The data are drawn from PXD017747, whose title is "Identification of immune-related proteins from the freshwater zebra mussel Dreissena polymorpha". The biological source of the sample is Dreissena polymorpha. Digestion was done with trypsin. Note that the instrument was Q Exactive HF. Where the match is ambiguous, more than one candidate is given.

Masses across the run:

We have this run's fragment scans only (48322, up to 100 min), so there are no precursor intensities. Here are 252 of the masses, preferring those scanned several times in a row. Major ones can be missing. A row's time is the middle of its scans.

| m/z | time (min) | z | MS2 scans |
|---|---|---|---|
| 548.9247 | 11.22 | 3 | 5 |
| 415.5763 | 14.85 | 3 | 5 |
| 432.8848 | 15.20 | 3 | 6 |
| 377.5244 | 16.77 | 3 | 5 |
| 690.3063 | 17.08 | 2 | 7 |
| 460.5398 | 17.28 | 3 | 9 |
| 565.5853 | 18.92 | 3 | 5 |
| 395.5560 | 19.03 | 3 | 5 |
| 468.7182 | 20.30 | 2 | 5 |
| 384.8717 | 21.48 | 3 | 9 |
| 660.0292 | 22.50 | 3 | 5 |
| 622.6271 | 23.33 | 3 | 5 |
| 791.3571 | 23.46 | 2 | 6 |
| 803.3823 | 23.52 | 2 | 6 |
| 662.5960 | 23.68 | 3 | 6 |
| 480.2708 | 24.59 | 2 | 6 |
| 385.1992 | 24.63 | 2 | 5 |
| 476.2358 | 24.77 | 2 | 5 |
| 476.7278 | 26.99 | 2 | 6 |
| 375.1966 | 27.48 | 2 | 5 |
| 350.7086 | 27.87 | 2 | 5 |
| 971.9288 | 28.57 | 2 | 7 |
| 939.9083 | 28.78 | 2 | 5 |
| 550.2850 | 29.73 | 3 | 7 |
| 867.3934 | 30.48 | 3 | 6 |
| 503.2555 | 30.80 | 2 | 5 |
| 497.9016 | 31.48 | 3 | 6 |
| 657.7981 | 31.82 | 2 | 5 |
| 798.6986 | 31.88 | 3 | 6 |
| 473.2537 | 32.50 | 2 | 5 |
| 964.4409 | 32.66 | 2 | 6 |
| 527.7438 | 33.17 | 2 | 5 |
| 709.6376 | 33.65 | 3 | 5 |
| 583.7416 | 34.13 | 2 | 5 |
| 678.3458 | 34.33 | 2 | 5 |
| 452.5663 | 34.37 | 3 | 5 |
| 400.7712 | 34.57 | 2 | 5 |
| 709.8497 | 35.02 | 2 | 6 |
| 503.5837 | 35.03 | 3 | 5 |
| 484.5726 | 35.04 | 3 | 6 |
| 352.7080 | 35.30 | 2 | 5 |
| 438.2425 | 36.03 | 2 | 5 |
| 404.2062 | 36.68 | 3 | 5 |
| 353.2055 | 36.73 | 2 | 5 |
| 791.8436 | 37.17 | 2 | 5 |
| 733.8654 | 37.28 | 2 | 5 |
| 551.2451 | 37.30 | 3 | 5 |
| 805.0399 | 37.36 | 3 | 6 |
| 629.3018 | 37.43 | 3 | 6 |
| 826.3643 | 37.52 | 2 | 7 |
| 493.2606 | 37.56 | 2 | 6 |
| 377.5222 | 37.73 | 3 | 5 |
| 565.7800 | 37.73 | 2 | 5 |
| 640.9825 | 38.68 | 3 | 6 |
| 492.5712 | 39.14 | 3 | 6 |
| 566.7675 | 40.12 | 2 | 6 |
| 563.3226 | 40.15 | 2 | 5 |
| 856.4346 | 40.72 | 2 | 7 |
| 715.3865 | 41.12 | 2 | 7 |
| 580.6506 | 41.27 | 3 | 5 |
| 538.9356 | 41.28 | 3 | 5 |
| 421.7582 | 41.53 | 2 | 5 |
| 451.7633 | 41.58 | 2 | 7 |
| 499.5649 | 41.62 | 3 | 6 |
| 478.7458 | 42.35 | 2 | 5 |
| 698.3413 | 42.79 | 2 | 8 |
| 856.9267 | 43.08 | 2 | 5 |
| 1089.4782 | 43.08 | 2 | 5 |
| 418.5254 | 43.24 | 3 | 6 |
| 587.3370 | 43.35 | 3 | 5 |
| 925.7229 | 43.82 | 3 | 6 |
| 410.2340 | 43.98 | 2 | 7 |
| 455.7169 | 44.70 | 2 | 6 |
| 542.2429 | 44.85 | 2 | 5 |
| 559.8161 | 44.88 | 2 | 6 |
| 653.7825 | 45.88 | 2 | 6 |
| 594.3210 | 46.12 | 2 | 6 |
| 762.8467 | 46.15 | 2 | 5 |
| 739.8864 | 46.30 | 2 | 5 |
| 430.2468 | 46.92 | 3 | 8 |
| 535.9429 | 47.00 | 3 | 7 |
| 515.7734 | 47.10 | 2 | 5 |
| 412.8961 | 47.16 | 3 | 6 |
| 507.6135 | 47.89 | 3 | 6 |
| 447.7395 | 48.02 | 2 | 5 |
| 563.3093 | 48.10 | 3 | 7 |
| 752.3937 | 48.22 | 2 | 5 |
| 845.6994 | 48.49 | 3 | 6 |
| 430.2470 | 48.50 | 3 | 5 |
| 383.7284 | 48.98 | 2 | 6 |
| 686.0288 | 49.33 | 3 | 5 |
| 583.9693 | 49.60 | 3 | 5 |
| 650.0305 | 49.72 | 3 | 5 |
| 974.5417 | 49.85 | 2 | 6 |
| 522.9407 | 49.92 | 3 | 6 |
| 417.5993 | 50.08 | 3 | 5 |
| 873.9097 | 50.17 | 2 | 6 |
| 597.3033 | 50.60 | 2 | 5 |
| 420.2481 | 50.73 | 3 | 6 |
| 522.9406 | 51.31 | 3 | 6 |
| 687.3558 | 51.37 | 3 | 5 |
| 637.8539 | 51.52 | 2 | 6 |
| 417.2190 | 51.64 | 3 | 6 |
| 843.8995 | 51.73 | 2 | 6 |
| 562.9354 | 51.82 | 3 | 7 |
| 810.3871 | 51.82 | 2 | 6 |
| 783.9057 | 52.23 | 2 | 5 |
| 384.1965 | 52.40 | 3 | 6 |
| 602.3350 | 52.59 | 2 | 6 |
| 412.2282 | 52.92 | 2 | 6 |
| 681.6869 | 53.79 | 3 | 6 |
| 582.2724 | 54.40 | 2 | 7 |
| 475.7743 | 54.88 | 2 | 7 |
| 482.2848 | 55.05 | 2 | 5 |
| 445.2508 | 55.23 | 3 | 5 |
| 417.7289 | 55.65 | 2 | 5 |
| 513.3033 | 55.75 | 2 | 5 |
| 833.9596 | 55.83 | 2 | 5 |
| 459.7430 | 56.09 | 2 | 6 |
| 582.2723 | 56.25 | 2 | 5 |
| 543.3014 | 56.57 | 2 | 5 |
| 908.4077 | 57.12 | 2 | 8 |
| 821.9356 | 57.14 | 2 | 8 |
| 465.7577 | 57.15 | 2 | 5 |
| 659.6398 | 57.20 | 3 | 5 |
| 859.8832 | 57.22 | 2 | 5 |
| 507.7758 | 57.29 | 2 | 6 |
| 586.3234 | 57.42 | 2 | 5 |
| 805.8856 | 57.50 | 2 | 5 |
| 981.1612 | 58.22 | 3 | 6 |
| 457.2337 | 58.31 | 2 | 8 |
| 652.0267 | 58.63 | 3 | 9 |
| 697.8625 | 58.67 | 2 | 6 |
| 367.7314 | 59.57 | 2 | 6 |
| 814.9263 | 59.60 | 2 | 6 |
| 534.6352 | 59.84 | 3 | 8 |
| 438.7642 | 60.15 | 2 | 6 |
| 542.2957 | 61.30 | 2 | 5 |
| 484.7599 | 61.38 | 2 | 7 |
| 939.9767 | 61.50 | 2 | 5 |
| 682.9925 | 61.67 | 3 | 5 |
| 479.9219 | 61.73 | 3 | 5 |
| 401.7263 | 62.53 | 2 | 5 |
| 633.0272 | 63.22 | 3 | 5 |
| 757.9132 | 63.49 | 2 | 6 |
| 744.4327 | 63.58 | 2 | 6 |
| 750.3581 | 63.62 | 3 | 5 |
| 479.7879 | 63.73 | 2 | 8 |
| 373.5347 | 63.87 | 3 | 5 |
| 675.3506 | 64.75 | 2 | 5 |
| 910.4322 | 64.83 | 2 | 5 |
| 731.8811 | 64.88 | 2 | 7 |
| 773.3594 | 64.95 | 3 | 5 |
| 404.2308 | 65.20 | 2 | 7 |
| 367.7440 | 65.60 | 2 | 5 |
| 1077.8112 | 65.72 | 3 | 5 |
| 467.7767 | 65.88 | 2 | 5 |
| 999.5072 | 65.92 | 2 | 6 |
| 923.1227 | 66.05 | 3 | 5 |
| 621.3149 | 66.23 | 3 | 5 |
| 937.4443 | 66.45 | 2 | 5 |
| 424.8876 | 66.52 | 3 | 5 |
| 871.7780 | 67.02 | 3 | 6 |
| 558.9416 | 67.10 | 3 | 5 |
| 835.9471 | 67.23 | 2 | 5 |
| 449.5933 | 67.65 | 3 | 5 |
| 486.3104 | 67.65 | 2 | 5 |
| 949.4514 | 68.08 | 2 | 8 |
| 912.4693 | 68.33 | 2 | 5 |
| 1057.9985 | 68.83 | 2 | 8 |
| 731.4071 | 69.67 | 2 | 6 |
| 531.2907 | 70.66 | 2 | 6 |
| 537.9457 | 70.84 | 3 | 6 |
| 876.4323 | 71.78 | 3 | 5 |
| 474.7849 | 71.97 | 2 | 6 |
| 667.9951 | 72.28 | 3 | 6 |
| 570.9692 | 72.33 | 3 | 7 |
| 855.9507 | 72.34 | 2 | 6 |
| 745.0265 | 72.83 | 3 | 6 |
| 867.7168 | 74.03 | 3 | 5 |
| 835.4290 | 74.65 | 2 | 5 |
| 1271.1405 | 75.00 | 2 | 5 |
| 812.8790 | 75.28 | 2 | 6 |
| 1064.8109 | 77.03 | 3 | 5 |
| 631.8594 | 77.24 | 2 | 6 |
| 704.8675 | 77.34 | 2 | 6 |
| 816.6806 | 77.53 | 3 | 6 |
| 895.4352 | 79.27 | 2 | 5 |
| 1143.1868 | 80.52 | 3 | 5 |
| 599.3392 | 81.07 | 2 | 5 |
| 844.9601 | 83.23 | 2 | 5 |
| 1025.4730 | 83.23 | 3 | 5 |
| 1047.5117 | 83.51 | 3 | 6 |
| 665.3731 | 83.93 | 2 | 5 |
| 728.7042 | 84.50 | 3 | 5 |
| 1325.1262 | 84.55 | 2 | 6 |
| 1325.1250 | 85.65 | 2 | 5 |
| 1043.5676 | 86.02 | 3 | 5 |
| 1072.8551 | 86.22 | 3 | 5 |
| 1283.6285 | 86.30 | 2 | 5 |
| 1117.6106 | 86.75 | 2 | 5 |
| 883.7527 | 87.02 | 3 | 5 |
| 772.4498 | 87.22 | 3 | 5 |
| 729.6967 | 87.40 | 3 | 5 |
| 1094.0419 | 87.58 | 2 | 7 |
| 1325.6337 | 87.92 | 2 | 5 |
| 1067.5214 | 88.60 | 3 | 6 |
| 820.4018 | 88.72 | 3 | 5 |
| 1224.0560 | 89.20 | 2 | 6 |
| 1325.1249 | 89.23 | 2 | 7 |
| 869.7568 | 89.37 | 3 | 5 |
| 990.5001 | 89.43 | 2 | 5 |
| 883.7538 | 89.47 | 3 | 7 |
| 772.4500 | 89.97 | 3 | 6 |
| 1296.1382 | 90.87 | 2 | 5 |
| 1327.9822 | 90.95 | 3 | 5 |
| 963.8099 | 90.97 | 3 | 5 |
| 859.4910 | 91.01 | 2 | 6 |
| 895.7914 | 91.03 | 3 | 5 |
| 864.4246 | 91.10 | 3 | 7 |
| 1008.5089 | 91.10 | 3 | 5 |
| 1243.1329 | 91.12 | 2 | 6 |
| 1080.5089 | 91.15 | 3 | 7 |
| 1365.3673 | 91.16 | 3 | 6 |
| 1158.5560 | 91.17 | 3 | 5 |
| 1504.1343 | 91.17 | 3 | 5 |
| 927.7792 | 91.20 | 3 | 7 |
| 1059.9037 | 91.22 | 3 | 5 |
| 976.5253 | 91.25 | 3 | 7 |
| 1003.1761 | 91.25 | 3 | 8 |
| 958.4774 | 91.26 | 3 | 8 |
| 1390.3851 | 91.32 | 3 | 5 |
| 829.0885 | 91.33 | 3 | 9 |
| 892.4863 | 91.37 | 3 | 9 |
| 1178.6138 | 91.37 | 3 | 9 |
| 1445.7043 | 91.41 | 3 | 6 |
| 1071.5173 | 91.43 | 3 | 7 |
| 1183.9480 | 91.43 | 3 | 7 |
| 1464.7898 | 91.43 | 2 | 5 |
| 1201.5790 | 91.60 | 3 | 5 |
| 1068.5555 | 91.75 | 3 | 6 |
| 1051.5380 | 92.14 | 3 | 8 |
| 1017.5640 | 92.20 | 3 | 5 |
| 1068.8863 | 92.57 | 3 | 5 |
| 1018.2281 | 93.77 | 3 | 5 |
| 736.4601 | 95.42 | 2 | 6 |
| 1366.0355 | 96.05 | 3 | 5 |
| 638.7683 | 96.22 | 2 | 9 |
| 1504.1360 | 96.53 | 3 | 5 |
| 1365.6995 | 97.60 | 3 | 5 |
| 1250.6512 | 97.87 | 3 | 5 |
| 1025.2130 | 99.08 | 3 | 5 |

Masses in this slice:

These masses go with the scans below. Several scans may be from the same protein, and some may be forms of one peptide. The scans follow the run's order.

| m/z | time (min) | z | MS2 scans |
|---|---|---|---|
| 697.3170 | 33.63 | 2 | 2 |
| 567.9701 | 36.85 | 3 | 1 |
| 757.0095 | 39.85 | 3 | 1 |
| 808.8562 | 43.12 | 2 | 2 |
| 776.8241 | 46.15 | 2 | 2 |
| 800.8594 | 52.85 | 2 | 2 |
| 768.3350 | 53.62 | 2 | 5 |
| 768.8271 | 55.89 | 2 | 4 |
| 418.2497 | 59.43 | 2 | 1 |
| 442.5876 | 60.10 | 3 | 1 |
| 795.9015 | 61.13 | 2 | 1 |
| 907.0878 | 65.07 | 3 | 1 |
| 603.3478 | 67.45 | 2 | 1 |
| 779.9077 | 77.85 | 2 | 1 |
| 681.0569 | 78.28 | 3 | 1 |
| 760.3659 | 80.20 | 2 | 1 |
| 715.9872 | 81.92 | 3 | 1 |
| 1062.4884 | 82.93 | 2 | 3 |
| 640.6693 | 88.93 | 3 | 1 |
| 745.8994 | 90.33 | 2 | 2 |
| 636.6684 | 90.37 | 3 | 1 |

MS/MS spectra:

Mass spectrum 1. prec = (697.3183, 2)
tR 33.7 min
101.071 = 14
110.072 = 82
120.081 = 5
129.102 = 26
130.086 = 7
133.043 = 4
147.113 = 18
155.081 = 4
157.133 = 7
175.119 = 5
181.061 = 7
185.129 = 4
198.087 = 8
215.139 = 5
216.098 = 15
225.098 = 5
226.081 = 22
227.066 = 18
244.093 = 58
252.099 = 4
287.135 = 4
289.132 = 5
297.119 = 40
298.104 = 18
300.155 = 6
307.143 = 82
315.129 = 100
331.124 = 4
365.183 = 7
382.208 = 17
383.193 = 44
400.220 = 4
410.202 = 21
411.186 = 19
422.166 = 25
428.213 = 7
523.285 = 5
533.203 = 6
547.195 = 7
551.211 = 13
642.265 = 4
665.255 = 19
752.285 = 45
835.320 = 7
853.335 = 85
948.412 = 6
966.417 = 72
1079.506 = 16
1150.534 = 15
Interpreted peaks: no assignments
Match: no confident match

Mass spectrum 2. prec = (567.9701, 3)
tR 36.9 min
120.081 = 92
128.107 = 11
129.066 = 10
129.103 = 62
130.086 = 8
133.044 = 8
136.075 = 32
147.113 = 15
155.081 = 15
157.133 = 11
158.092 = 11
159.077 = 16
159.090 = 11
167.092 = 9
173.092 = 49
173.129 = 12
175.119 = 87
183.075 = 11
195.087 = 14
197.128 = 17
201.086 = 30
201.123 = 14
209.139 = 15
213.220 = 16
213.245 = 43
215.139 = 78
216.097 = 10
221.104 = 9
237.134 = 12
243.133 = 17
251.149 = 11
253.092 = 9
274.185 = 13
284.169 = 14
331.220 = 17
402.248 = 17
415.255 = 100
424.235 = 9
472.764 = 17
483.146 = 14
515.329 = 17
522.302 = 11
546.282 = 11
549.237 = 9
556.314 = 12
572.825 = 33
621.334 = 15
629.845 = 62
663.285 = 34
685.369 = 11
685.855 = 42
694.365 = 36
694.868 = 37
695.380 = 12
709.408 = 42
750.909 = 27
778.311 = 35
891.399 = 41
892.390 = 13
Interpreted peaks:
175.119  y1 +R
331.220  y2 +R
415.255  y6++
472.764  y7++ +D
522.302  y8++ +V
572.825  y9++ +T
629.845  y10++ +N
694.365  y11++ +E
750.909  y12++ +L
201.086  b2 +EA
158.092  y1-NH3
556.314  y4-NH3
685.369  y11-H2O++
183.075  b2-H2O
173.092  a2
694.868  y11++ isotope
Match: EALENTVDKQIERR via the M+1 peak
How sure: very high

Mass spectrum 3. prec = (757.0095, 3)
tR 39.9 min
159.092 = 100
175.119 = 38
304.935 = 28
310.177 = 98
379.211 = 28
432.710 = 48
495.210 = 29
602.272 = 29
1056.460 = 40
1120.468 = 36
Interpreted peaks:
310.177  y2 +YK
1120.468  y8
379.211  b3 +IQH
432.710  b7++
1056.460  y8-CH4SO
495.210  int. HGYH
159.092  W immonium
Match: IQHGYHQWVNEQM[Oxidation]YEYK
How sure: high

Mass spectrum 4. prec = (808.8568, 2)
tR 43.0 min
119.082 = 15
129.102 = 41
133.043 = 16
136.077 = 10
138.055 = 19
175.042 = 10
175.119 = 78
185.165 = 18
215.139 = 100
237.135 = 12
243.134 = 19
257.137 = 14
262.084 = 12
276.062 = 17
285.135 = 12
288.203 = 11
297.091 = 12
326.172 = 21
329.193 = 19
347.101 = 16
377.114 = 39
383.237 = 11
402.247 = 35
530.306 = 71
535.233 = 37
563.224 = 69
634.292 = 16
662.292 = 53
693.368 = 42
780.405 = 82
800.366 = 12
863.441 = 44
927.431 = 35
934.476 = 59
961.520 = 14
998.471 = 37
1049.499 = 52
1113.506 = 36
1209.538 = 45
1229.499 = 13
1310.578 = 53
Interpreted peaks:
175.119  y1 +R
288.203  y2 +I
402.247  y3 +N
530.306  y4 +Q
693.368  y5 +Y
780.405  y6 +S
927.431  y7 +M[Oxidation]
998.471  y8 +A
1113.506  y9 +D
243.134  b2 +EI
863.441  y7-CH4SO
934.476  y8-CH4SO
1049.499  y9-CH4SO
1209.538  y10-CH4SO
1310.578  y11-CH4SO
326.172  b3-H2O
215.139  a2
262.084  int. TC[Carbamidomethyl]
347.101  int. C[Carbamidomethyl]DA
377.114  int. TC[Carbamidomethyl]D
133.043  C(cam) immonium
136.077  Y immonium
Match: EITC[Carbamidomethyl]DAM[Oxidation]SYQNIR
How sure: very high

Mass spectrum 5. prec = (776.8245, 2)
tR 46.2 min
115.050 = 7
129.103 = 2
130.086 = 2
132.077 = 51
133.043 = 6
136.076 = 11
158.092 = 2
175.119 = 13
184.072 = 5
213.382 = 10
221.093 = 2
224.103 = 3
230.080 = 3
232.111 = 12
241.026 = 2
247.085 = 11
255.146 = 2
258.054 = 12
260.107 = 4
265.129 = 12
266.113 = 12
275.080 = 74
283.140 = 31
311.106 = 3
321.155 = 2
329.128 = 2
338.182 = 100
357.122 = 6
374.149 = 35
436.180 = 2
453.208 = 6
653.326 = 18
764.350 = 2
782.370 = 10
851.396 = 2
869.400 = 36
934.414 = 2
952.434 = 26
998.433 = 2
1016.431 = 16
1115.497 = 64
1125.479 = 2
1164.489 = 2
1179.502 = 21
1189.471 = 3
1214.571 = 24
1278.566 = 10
Interpreted peaks:
175.119  y1 +R
338.182  y2 +Y
453.208  y3 +D
653.326  y5 +SL
782.370  y6 +E
869.400  y7 +S
1016.431  y8 +M[Oxidation]
1179.502  y9 +Y
1278.566  y10 +V
275.080  b2 +NC[Carbamidomethyl]
374.149  b3 +V
158.092  y1-NH3
321.155  y2-NH3
436.180  y3-NH3
764.350  y6-H2O
851.396  y7-H2O
952.434  y8-CH4SO
998.433  y8-H2O
1115.497  y9-CH4SO
1214.571  y10-CH4SO
258.054  b2-NH3
357.122  b3-NH3
247.085  a2
232.111  int. C[Carbamidomethyl]V-CO
260.107  int. C[Carbamidomethyl]V
311.106  int. YM[Oxidation]
133.043  C(cam) immonium
136.076  Y immonium
Match: NC[Carbamidomethyl]VYM[Oxidation]SESLDYR
How sure: very high

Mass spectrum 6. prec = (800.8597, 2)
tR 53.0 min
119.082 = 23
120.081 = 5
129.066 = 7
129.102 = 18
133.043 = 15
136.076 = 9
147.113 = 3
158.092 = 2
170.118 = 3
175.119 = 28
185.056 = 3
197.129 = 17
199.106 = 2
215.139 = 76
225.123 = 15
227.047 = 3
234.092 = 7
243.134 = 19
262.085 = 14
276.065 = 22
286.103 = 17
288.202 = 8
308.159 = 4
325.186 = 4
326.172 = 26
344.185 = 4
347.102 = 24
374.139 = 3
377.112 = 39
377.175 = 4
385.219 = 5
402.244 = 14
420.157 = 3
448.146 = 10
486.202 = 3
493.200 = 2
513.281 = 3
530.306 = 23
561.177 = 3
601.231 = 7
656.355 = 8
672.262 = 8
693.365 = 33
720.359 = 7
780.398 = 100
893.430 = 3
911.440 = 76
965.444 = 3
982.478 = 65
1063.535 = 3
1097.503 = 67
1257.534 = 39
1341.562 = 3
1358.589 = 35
Against scan 4, the neutral mass is about 15.99 Da lighter. Recurring here: scan 4's b2, y1, y2, y3, y4, y5 and y6. Shifted by that mass: that scan's y7 to 911.440, y8 to 982.478, y9 to 1097.503.
Interpreted peaks:
175.119  y1 +R
288.202  y2 +I
402.244  y3 +N
530.306  y4 +Q
693.365  y5 +Y
780.398  y6 +S
911.440  y7 +M
982.478  y8 +A
1097.503  y9 +D
1257.534  y10 +C[Carbamidomethyl]
1358.589  y11 +T
243.134  b2 +EI
344.185  b3 +T
158.092  y1-NH3
385.219  y3-NH3
513.281  y4-NH3
893.430  y7-H2O
965.444  y8-NH3
1341.562  y11-NH3
225.123  b2-H2O
326.172  b3-H2O
486.202  b4-H2O
601.231  b5-H2O
672.262  b6-H2O
215.139  a2
234.092  int. TC[Carbamidomethyl]-CO
262.085  int. TC[Carbamidomethyl]
276.065  int. C[Carbamidomethyl]D
347.102  int. C[Carbamidomethyl]DA
377.112  int. TC[Carbamidomethyl]D
448.146  int. TC[Carbamidomethyl]DA
133.043  C(cam) immonium
136.076  Y immonium
Match: EITC[Carbamidomethyl]DAMSYQNIR
How sure: very high

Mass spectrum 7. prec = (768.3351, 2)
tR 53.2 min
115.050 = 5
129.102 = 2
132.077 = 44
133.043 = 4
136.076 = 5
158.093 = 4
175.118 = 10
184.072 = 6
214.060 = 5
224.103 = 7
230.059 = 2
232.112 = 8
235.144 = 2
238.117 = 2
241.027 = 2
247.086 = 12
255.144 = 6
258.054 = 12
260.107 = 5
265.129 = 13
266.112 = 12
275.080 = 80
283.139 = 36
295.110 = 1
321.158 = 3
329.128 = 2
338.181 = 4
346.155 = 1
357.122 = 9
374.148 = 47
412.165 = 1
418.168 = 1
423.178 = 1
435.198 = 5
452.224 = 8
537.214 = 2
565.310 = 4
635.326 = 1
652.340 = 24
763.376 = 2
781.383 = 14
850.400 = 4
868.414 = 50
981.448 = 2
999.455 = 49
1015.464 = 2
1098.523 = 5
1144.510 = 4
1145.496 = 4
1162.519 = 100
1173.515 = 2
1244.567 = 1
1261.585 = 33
Interpreted peaks:
175.118  y1 +R
338.181  y2 +Y
452.224  y3 +N
565.310  y4 +L
652.340  y5 +S
781.383  y6 +E
868.414  y7 +S
999.455  y8 +M
1162.519  y9 +Y
1261.585  y10 +V
275.080  b2 +NC[Carbamidomethyl]
374.148  b3 +V
537.214  b4 +Y
158.093  y1-NH3
321.158  y2-NH3
435.198  y3-NH3
763.376  y6-H2O
850.400  y7-H2O
981.448  y8-H2O
1144.510  y9-H2O
1145.496  y9-NH3
1244.567  y10-NH3
258.054  b2-NH3
357.122  b3-NH3
247.086  a2
346.155  a3
232.112  int. C[Carbamidomethyl]V-CO
260.107  int. C[Carbamidomethyl]V
295.110  int. YM
133.043  C(cam) immonium
136.076  Y immonium
Match: NC[Carbamidomethyl]VYMSESLNYR
How sure: very high

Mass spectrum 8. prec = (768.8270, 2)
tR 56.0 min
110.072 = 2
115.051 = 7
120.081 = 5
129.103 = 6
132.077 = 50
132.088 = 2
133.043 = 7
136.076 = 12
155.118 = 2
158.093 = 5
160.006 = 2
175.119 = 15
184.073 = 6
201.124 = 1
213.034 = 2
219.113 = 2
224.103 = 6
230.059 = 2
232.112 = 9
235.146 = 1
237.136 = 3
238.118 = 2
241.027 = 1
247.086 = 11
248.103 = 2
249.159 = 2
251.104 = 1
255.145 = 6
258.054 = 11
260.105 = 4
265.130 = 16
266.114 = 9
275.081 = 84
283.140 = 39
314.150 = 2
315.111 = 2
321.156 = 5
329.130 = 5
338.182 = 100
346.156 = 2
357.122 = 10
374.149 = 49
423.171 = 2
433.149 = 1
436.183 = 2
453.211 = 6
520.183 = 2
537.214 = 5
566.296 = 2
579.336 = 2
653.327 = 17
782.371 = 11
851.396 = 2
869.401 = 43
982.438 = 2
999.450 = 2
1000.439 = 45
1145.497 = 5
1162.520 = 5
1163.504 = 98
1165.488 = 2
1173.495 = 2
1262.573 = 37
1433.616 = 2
Compared with scan 5, this peptide measures about 15.99 Da lighter. Recurring here: scan 5's b2, b3, y1, y2, y3, y5, y6 and y7. Moved by the same mass: that scan's y8 to 1000.439, y9 to 1163.504, y10 to 1262.573.
Interpreted peaks:
175.119  y1 +R
338.182  y2 +Y
453.211  y3 +D
566.296  y4 +L
653.327  y5 +S
782.371  y6 +E
869.401  y7 +S
1000.439  y8 +M
1163.504  y9 +Y
1262.573  y10 +V
275.081  b2 +NC[Carbamidomethyl]
374.149  b3 +V
537.214  b4 +Y
158.093  y1-NH3
321.156  y2-NH3
436.183  y3-NH3
851.396  y7-H2O
982.438  y8-H2O
1145.497  y9-H2O
258.054  b2-NH3
357.122  b3-NH3
520.183  b4-NH3
247.086  a2
346.156  a3
201.124  int. SL
232.112  int. C[Carbamidomethyl]V-CO
260.105  int. C[Carbamidomethyl]V
423.171  int. C[Carbamidomethyl]VY
133.043  C(cam) immonium
136.076  Y immonium
Match: NC[Carbamidomethyl]VYMSESLDYR
How sure: very high

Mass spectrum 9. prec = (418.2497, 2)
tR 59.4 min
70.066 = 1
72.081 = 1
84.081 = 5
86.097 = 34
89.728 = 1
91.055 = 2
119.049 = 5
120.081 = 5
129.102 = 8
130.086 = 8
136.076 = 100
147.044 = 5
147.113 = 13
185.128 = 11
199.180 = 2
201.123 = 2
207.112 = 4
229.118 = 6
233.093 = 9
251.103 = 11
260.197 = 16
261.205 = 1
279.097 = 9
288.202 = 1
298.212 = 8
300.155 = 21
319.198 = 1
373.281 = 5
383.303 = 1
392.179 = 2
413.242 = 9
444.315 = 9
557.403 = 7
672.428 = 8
Interpreted peaks:
147.113  y1 +K
260.197  y2 +I
373.281  y3 +L
444.315  y4 +A
557.403  y5 +I
672.428  y6 +D
279.097  b2 +YD
392.179  b3 +I
129.102  y1-H2O
130.086  y1-NH3
251.103  a2
185.128  int. IA
201.123  int. DI-CO
229.118  int. DI
298.212  int. IAL
300.155  int. DIA
413.242  int. DIAL
84.081  K-NH3 immonium
86.097  L/I immonium
136.076  Y immonium
Match: YDIALIK
How sure: low
Runners-up: YDLALLK (low)
These differ only by I and L, which have the same mass.

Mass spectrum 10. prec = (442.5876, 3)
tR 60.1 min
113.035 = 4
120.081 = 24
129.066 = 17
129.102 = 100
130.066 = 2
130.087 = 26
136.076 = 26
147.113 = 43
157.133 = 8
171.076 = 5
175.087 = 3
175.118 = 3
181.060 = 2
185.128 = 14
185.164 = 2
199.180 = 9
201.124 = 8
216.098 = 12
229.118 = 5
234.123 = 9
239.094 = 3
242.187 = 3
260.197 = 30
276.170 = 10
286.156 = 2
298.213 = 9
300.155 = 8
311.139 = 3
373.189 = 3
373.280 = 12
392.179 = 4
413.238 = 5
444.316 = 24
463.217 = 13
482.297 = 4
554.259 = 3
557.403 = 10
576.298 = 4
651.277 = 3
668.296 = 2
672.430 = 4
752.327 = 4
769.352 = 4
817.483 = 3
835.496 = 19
Interpreted peaks:
147.113  y1 +K
260.197  y2 +I
373.280  y3 +L
444.316  y4 +A
557.403  y5 +I
672.430  y6 +D
835.496  y7 +Y
482.297  y8++ +K
216.098  b2 +TN
769.352  b6
129.102  y1-H2O
130.087  y1-NH3
242.187  y2-H2O
817.483  y7-H2O
752.327  b6-NH3
157.133  int. IA-CO
185.128  int. IA
201.124  int. DI-CO
229.118  int. DI
276.170  int. FK
298.213  int. IAL
300.155  int. DIA
392.179  int. YDI
413.238  int. DIAL
463.217  int. YDIA
554.259  int. FKYD
120.081  F immonium
136.076  Y immonium
Match: TNFKYDIALIK
How sure: very high

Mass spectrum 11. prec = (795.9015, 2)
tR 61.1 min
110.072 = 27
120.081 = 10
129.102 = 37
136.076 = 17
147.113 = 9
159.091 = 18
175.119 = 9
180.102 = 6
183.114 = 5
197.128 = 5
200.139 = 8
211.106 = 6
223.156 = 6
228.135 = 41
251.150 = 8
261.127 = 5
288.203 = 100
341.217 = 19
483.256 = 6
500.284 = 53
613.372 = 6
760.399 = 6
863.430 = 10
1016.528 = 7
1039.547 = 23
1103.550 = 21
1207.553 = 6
Interpreted peaks:
175.119  y1 +R
288.203  y2 +L
500.284  y4 +PD
613.372  y5 +I
760.399  y6 +M[Oxidation]
1016.528  y8 +QQ
1103.550  y9 +S
228.135  b2 +LN
341.217  b3 +L
483.256  y4-NH3
211.106  b2-NH3
200.139  a2
261.127  int. LM[Oxidation]
Match: LNLM[Oxidation]SQQM[Oxidation]IPDLR
How sure: very high

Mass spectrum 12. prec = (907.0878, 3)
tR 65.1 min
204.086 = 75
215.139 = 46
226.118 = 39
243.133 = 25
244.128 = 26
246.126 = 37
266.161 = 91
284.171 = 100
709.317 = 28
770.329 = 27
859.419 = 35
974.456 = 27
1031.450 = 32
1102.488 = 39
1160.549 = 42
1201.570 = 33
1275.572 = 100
Interpreted peaks:
284.171  y2 +HK
859.419  y7
974.456  y8 +D
1160.549  y9 +W
1275.572  y10 +D
1031.450  b8
1102.488  b9 +A
1201.570  b10 +V
266.161  y2-H2O
215.139  int. TI
244.128  int. DK
Match: IDDQQHFFAVDKDWDMTETIHK
How sure: high

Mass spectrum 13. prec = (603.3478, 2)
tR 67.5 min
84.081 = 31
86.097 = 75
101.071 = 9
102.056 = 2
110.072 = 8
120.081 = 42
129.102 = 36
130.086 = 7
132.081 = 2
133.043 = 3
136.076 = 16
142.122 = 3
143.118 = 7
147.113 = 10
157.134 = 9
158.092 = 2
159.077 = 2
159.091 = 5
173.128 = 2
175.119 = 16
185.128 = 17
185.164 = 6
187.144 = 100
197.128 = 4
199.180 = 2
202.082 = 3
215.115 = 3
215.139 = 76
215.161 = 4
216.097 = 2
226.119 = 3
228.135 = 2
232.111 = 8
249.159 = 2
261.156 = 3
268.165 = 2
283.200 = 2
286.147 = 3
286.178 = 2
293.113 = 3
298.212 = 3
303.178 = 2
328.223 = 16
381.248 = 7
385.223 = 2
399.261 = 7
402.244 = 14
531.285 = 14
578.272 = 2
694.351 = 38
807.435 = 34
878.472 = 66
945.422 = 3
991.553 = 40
Interpreted peaks:
175.119  y1 +R
402.244  y3 +LN
807.435  y6 +ELY
878.472  y7 +A
991.553  y8 +I
215.139  b2 +TI
328.223  b3 +I
399.261  b4 +A
158.092  y1-NH3
385.223  y3-NH3
197.128  b2-H2O
381.248  b4-H2O
187.144  a2
157.134  int. IA-CO
185.128  int. IA
228.135  int. LN
298.212  int. IIA
86.097  L/I immonium
102.056  E immonium
136.076  Y immonium
Match: TIIAELYLNR
How sure: moderate
Runners-up: TIIALEYLNR (very low)
These differ by one swap of neighbours.

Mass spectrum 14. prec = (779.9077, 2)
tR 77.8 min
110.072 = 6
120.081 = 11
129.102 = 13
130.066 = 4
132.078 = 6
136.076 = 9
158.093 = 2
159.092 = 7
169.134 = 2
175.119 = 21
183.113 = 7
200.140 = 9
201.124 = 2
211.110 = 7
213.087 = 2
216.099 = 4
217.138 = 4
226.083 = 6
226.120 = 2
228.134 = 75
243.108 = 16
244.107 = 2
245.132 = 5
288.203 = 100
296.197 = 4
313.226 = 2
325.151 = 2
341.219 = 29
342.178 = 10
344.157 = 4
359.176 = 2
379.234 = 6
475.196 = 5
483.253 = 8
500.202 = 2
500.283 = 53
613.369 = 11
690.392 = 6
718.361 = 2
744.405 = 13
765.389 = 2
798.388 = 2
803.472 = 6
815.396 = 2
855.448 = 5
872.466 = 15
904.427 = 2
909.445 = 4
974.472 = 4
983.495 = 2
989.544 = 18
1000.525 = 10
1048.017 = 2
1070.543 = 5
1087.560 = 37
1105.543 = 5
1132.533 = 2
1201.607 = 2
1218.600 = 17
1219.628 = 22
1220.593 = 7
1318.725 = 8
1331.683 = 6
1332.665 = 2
Compared with scan 11, this peptide measures about 31.99 Da lighter. Shared peaks include that scan's b2, b3, y1, y2, y4 and y5.
Interpreted peaks:
175.119  y1 +R
288.203  y2 +L
500.283  y4 +PD
613.369  y5 +I
744.405  y6 +M
872.466  y7 +Q
1000.525  y8 +Q
1087.560  y9 +S
1218.600  y10 +M
1331.683  y11 +L
228.134  b2 +LN
341.219  b3 +L
158.093  y1-NH3
483.253  y4-NH3
855.448  y7-NH3
983.495  y8-NH3
211.110  b2-NH3
798.388  b7-NH3
200.140  a2
313.226  a3
213.087  int. PD
216.099  int. SQ
217.138  int. LM-CO
245.132  int. LM
344.157  int. SQQ
359.176  int. NLM
475.196  int. MSQQ
Match: LNLMSQQMIPDLR
How sure: very high

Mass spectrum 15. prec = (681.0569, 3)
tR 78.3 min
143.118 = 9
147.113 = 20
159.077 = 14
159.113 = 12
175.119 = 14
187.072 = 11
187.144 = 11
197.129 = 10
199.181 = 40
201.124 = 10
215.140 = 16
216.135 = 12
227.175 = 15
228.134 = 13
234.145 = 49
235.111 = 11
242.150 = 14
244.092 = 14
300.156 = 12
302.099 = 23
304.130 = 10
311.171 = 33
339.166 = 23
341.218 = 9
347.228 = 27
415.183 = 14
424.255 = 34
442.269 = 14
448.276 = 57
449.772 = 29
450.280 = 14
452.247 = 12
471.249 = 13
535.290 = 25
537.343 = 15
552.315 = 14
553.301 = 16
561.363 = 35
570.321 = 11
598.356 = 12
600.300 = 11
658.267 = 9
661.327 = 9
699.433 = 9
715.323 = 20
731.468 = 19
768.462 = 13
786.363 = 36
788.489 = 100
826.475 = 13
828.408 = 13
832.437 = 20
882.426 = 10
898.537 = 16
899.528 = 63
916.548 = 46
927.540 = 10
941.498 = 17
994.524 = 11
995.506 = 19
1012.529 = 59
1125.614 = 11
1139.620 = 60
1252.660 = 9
Interpreted peaks:
147.113  y1 +K
234.145  y2 +S
347.228  y3 +I
448.276  y4 +T
561.363  y5 +L
731.468  y7 +GL
788.489  y8 +G
916.548  y9 +Q
227.175  b2 +IL
598.356  b5 +KDQ
826.475  b7 +LD
941.498  b8 +D
471.249  b8++
1012.529  b9 +A
1125.614  b10 +I
216.135  y2-H2O
898.537  y9-H2O
899.528  y9-NH3
449.772  y9-H2O++
994.524  b9-H2O
995.506  b9-NH3
199.181  a2
159.077  int. DA-CO
187.072  int. DA
187.144  int. LT-CO
197.129  int. LT-H2O
201.124  int. IS
215.140  int. LT
228.134  int. GGL
242.150  int. QL
244.092  int. DQ
300.156  int. DAI
302.099  int. DDA
341.218  int. GGLL
415.183  int. LDDA
Match: ILKDQLDDAIQGGLLTISK
How sure: very high

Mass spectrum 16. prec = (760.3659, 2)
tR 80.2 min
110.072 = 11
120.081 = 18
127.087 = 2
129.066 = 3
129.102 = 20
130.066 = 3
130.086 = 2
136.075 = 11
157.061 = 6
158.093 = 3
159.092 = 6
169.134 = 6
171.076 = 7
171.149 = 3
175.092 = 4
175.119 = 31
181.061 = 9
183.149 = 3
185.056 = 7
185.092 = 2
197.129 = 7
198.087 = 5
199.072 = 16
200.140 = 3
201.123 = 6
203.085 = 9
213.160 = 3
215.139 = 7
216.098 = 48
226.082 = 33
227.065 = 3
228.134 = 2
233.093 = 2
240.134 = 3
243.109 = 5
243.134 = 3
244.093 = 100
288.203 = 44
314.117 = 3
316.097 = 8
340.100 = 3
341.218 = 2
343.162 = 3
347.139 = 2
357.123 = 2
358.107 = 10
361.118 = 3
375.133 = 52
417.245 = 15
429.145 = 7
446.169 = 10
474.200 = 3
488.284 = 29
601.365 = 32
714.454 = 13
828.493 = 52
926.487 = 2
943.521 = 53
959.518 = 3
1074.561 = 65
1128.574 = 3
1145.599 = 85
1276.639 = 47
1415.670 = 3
Interpreted peaks:
175.119  y1 +R
288.203  y2 +I
417.245  y3 +E
488.284  y4 +A
601.365  y5 +L
714.454  y6 +L
828.493  y7 +N
943.521  y8 +D
1074.561  y9 +M
1145.599  y10 +A
1276.639  y11 +M
244.093  b2 +NE
375.133  b3 +M
446.169  b4 +A
158.093  y1-NH3
926.487  y8-NH3
1128.574  y10-NH3
226.082  b2-H2O
227.065  b2-NH3
357.123  b3-H2O
358.107  b3-NH3
429.145  b4-NH3
216.098  a2
347.139  a3
200.140  int. NL-CO
203.085  int. MA
215.139  int. EI-CO
228.134  int. NL
243.134  int. EI
341.218  int. NLL
343.162  int. DNL
361.118  int. MDN
474.200  int. MDNL
Match: NEMAMDNLLAEIR
How sure: very high

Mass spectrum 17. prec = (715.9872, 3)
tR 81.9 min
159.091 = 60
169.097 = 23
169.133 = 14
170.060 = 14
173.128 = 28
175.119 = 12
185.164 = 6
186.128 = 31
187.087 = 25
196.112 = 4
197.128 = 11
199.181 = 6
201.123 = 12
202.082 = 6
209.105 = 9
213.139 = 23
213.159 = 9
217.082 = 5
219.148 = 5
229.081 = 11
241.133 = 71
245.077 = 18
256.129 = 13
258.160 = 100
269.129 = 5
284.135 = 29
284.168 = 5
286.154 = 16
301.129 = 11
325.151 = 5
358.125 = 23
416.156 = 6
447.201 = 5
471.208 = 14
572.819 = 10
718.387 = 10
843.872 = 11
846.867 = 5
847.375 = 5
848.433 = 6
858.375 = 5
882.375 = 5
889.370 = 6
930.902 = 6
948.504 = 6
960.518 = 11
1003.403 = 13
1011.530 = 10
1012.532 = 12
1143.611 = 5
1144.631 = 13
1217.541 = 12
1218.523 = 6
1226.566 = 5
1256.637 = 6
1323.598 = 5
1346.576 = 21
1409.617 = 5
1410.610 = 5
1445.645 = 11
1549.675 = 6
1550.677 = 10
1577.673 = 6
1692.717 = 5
Interpreted peaks: no assignments
Match: no peptide assigned

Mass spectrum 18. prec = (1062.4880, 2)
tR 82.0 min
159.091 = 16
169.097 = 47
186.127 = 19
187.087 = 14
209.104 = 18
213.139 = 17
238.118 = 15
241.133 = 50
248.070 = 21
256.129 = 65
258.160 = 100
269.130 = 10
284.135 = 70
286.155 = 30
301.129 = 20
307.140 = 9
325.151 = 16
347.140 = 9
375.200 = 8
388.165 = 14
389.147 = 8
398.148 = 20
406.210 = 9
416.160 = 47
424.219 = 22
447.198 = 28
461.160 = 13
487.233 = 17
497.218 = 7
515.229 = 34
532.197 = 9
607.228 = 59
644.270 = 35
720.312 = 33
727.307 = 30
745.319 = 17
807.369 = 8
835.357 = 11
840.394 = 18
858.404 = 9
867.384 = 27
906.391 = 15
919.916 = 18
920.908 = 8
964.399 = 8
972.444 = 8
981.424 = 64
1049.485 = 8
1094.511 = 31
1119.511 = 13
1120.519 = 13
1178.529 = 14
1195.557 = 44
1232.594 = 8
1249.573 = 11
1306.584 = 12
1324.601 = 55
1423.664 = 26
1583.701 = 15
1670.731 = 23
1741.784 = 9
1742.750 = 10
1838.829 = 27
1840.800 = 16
Interpreted peaks:
284.135  y3 +HAG
447.198  y4 +Y
607.228  y5 +C[Carbamidomethyl]
720.312  y6 +L
867.384  y7 +F
981.424  y8 +N
1094.511  y9 +I
1195.557  y10 +T
1324.601  y11 +E
1423.664  y12 +V
1583.701  y13 +C[Carbamidomethyl]
1670.731  y14 +S
1741.784  y15 +A
1838.829  y16 +P
919.916  y16++
286.155  b2 +WV
964.399  y8-NH3
1178.529  y10-NH3
1306.584  y11-H2O
258.160  a2
169.097  int. PA
209.104  int. HA
238.118  int. PAS-H2O
248.070  int. SC[Carbamidomethyl]
256.129  int. PAS
301.129  int. YH
347.140  int. SC[Carbamidomethyl]V
375.200  int. INF
389.147  int. C[Carbamidomethyl]VE
416.160  int. PASC[Carbamidomethyl]
461.160  int. C[Carbamidomethyl]YH
515.229  int. PASC[Carbamidomethyl]V
532.197  int. C[Carbamidomethyl]YHA
644.270  int. PASC[Carbamidomethyl]VE
159.091  W immonium
Match: WVPASC[Carbamidomethyl]VETINFLC[Carbamidomethyl]YHAG
How sure: low
Runners-up: WVPASC[Carbamidomethyl]VETLNFLC[Carbamidomethyl]YHAG (low)
These differ only by I and L, which have the same mass.

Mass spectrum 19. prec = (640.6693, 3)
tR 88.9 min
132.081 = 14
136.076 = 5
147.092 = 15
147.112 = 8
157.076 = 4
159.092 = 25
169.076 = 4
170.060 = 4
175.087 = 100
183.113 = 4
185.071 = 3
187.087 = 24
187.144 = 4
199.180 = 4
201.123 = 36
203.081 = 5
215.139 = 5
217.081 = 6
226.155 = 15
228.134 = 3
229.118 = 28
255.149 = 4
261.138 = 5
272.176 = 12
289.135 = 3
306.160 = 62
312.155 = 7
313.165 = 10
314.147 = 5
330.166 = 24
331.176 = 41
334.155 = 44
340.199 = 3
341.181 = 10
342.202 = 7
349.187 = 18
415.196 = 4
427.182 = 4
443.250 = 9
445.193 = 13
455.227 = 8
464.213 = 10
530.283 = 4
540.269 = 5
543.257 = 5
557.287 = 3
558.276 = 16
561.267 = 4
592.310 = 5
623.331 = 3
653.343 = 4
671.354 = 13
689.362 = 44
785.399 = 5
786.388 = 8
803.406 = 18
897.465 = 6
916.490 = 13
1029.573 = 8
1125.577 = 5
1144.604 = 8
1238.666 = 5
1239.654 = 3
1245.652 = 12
Interpreted peaks:
147.112  y1 +K
349.187  y2 +W[Oxidation]
464.213  y3 +D
592.310  y4 +K
689.362  y5 +P
803.406  y6 +N
916.490  y7 +L
1029.573  y8 +L
1144.604  y9 +D
1245.652  y10 +T
623.331  y10++
334.155  b2 +FW
331.176  y2-H2O
671.354  y5-H2O
785.399  y6-H2O
306.160  a2
312.155  int. DIT-H2O
330.166  int. DIT
340.199  int. NPK
341.181  int. PKD
342.202  int. LDI
415.196  int. WLD
443.250  int. LDIT
445.193  int. DITD
455.227  int. NPKD
543.257  int. PKDW[Oxidation]
159.092  W immonium
Match: FWLDITDLLNPKDW[Oxidation]K
How sure: moderate
Runners-up: FWIDITDLLNPKDW[Oxidation]K (very low)
These differ only by I and L, which have the same mass.

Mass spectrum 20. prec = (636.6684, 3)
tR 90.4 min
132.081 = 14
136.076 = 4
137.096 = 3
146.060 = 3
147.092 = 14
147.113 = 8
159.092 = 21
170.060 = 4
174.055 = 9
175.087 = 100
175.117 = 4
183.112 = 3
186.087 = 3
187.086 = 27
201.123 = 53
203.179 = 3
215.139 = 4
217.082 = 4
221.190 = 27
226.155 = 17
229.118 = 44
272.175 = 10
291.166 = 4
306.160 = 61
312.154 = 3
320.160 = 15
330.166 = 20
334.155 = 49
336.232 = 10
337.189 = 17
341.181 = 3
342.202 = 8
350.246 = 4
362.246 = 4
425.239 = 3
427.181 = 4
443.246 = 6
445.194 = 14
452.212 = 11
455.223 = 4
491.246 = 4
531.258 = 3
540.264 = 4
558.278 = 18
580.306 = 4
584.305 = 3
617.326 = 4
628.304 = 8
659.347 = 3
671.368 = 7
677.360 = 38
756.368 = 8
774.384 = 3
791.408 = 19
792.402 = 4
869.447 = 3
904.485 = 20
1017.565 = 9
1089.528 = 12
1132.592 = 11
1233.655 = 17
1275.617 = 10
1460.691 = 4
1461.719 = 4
Interpreted peaks:
147.113  y1 +K
337.189  y2 +W[Trp->Kynurenin]
452.212  y3 +D
580.306  y4 +K
677.360  y5 +P
791.408  y6 +N
904.485  y7 +L
1017.565  y8 +L
1132.592  y9 +D
1233.655  y10 +T
617.326  y10++
334.155  b2 +FW
320.160  y2-NH3
659.347  y5-H2O
774.384  y6-NH3
306.160  a2
312.154  int. DIT-H2O
330.166  int. DIT
341.181  int. PKD
342.202  int. LDI
443.246  int. LDIT
445.194  int. DITD
455.223  int. NPKD
531.258  int. PKDW[Trp->Kynurenin]
159.092  W immonium
Match: FWLDITDLLNPKDW[Trp->Kynurenin]K
How sure: moderate
Runners-up: FWIDITDLLNPKDW[Trp->Kynurenin]K (very low)
These differ only by I and L, which have the same mass.

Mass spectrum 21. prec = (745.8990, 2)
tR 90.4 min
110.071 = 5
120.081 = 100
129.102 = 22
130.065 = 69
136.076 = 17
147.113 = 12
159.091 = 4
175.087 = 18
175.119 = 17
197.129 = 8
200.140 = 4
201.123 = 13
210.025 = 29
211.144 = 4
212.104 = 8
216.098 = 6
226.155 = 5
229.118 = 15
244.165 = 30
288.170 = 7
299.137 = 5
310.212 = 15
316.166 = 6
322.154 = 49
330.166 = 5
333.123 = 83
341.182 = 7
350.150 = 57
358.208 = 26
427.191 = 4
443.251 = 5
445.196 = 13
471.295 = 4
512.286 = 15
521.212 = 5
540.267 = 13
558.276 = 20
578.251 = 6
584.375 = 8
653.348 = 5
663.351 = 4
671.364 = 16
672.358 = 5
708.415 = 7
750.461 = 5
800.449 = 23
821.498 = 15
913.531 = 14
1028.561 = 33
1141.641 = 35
Interpreted peaks:
147.113  y1 +K
244.165  y2 +P
358.208  y3 +N
471.295  y4 +L
584.375  y5 +L
800.449  y7 +TD
913.531  y8 +I
1028.561  y9 +D
1141.641  y10 +L
672.358  y11++ +W[Oxidation]
350.150  b2 +FW[Oxidation]
578.251  b4 +LD
129.102  y1-H2O
226.155  y2-H2O
341.182  y3-NH3
663.351  y11-H2O++
322.154  a2
201.123  int. LD-CO
212.104  int. NP
229.118  int. LD
288.170  int. W[Oxidation]L-CO
316.166  int. W[Oxidation]L
330.166  int. DIT
443.251  int. LDIT
120.081  F immonium
159.091  W immonium
Match: FW[Oxidation]LDITDLLNPK
How sure: moderate
Runners-up: FW[Oxidation]IDITDLLNPK (very low)
These differ only by I and L, which have the same mass.

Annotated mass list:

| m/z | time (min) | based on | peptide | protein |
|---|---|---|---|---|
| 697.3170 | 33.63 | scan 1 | unassigned | - |
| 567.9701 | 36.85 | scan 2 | EALENTVDKQIERR via the M+1 peak | C3/C5 convertase (A0A9D4J8F0) |
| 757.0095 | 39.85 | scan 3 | IQHGYHQWVNEQM[Oxidation]YEYK | C-type lectin domain-containing protein (A0A9D4LF39) |
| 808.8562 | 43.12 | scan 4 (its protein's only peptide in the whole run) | EITC[Carbamidomethyl]DAM[Oxidation]SYQNIR | Uncharacterized protein (A0A9D4FLF5) (rests on one peptide) |
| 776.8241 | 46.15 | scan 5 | NC[Carbamidomethyl]VYM[Oxidation]SESLDYR | C-type lectin domain-containing protein (A0A9D4LF39) (or a close relative) |
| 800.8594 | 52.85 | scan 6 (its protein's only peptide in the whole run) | EITC[Carbamidomethyl]DAMSYQNIR | Uncharacterized protein (A0A9D4FLF5) (rests on one peptide) |
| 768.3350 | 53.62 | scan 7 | NC[Carbamidomethyl]VYMSESLNYR | C-type lectin domain-containing protein (A0A9D4LF39) |
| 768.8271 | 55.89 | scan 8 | NC[Carbamidomethyl]VYMSESLDYR | C-type lectin domain-containing protein (A0A9D4LF39) (or a close relative) |
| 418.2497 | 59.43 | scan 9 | YDIALIK (I or L uncertain) | C3/C5 convertase (A0A9D4J8F0) |
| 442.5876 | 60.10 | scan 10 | TNFKYDIALIK | C3/C5 convertase (A0A9D4J8F0) |
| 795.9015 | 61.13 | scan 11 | LNLM[Oxidation]SQQM[Oxidation]IPDLR | V-type proton ATPase subunit E (A0A9D4HSQ5) |
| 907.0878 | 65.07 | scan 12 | IDDQQHFFAVDKDWDMTETIHK | C3/C5 convertase (A0A9D4J8F0) |
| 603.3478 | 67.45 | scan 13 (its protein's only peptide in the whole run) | TIIAELYLNR (uncertain) | IPT/TIG domain-containing protein (A0A9D4MIQ8), if the peptide is right (rests on one peptide) |
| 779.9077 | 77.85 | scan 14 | LNLMSQQMIPDLR | V-type proton ATPase subunit E (A0A9D4HSQ5) |
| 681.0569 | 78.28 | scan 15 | ILKDQLDDAIQGGLLTISK | C1q domain-containing protein (A0A9D4IAC0) |
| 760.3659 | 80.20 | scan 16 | NEMAMDNLLAEIR | C1q domain-containing protein (A0A9D4IAC0) |
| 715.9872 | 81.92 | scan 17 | unassigned | - |
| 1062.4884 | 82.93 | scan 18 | WVPASC[Carbamidomethyl]VETINFLC[Carbamidomethyl]YHAG (I or L uncertain) | C-type lectin domain-containing protein (A0A9D4LF39) |
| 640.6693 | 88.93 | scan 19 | FWLDITDLLNPKDW[Oxidation]K (I or L uncertain) | C-type lectin domain-containing protein (A0A9D4LF39) |
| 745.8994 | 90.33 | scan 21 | FW[Oxidation]LDITDLLNPK (I or L uncertain) | C-type lectin domain-containing protein (A0A9D4LF39) |
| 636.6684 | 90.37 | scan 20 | FWLDITDLLNPKDW[Trp->Kynurenin]K (I or L uncertain) | C-type lectin domain-containing protein (A0A9D4LF39) |

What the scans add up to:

- Scans 2, 9, 10 and 12: 4 peptides of C3/C5 convertase (DPMN_153623, A0A9D4J8F0). These scans cover residues 418-431, 626-647 and 760-770 of its 933 residues.
- Scans 3, 5, 7, 8, 18, 19, 20 and 21: 6 peptides of C-type lectin domain-containing protein (DPMN_099169, A0A9D4LF39). These scans cover residues 86-100, 128-157 and 175-191 of its 200 residues. 1 of the peptides could also come from a close relative.
- Scans 15 and 16: 2 peptides of C1q domain-containing protein (DPMN_190379, A0A9D4IAC0). These scans cover residues 44-56 and 129-147 of its 289 residues.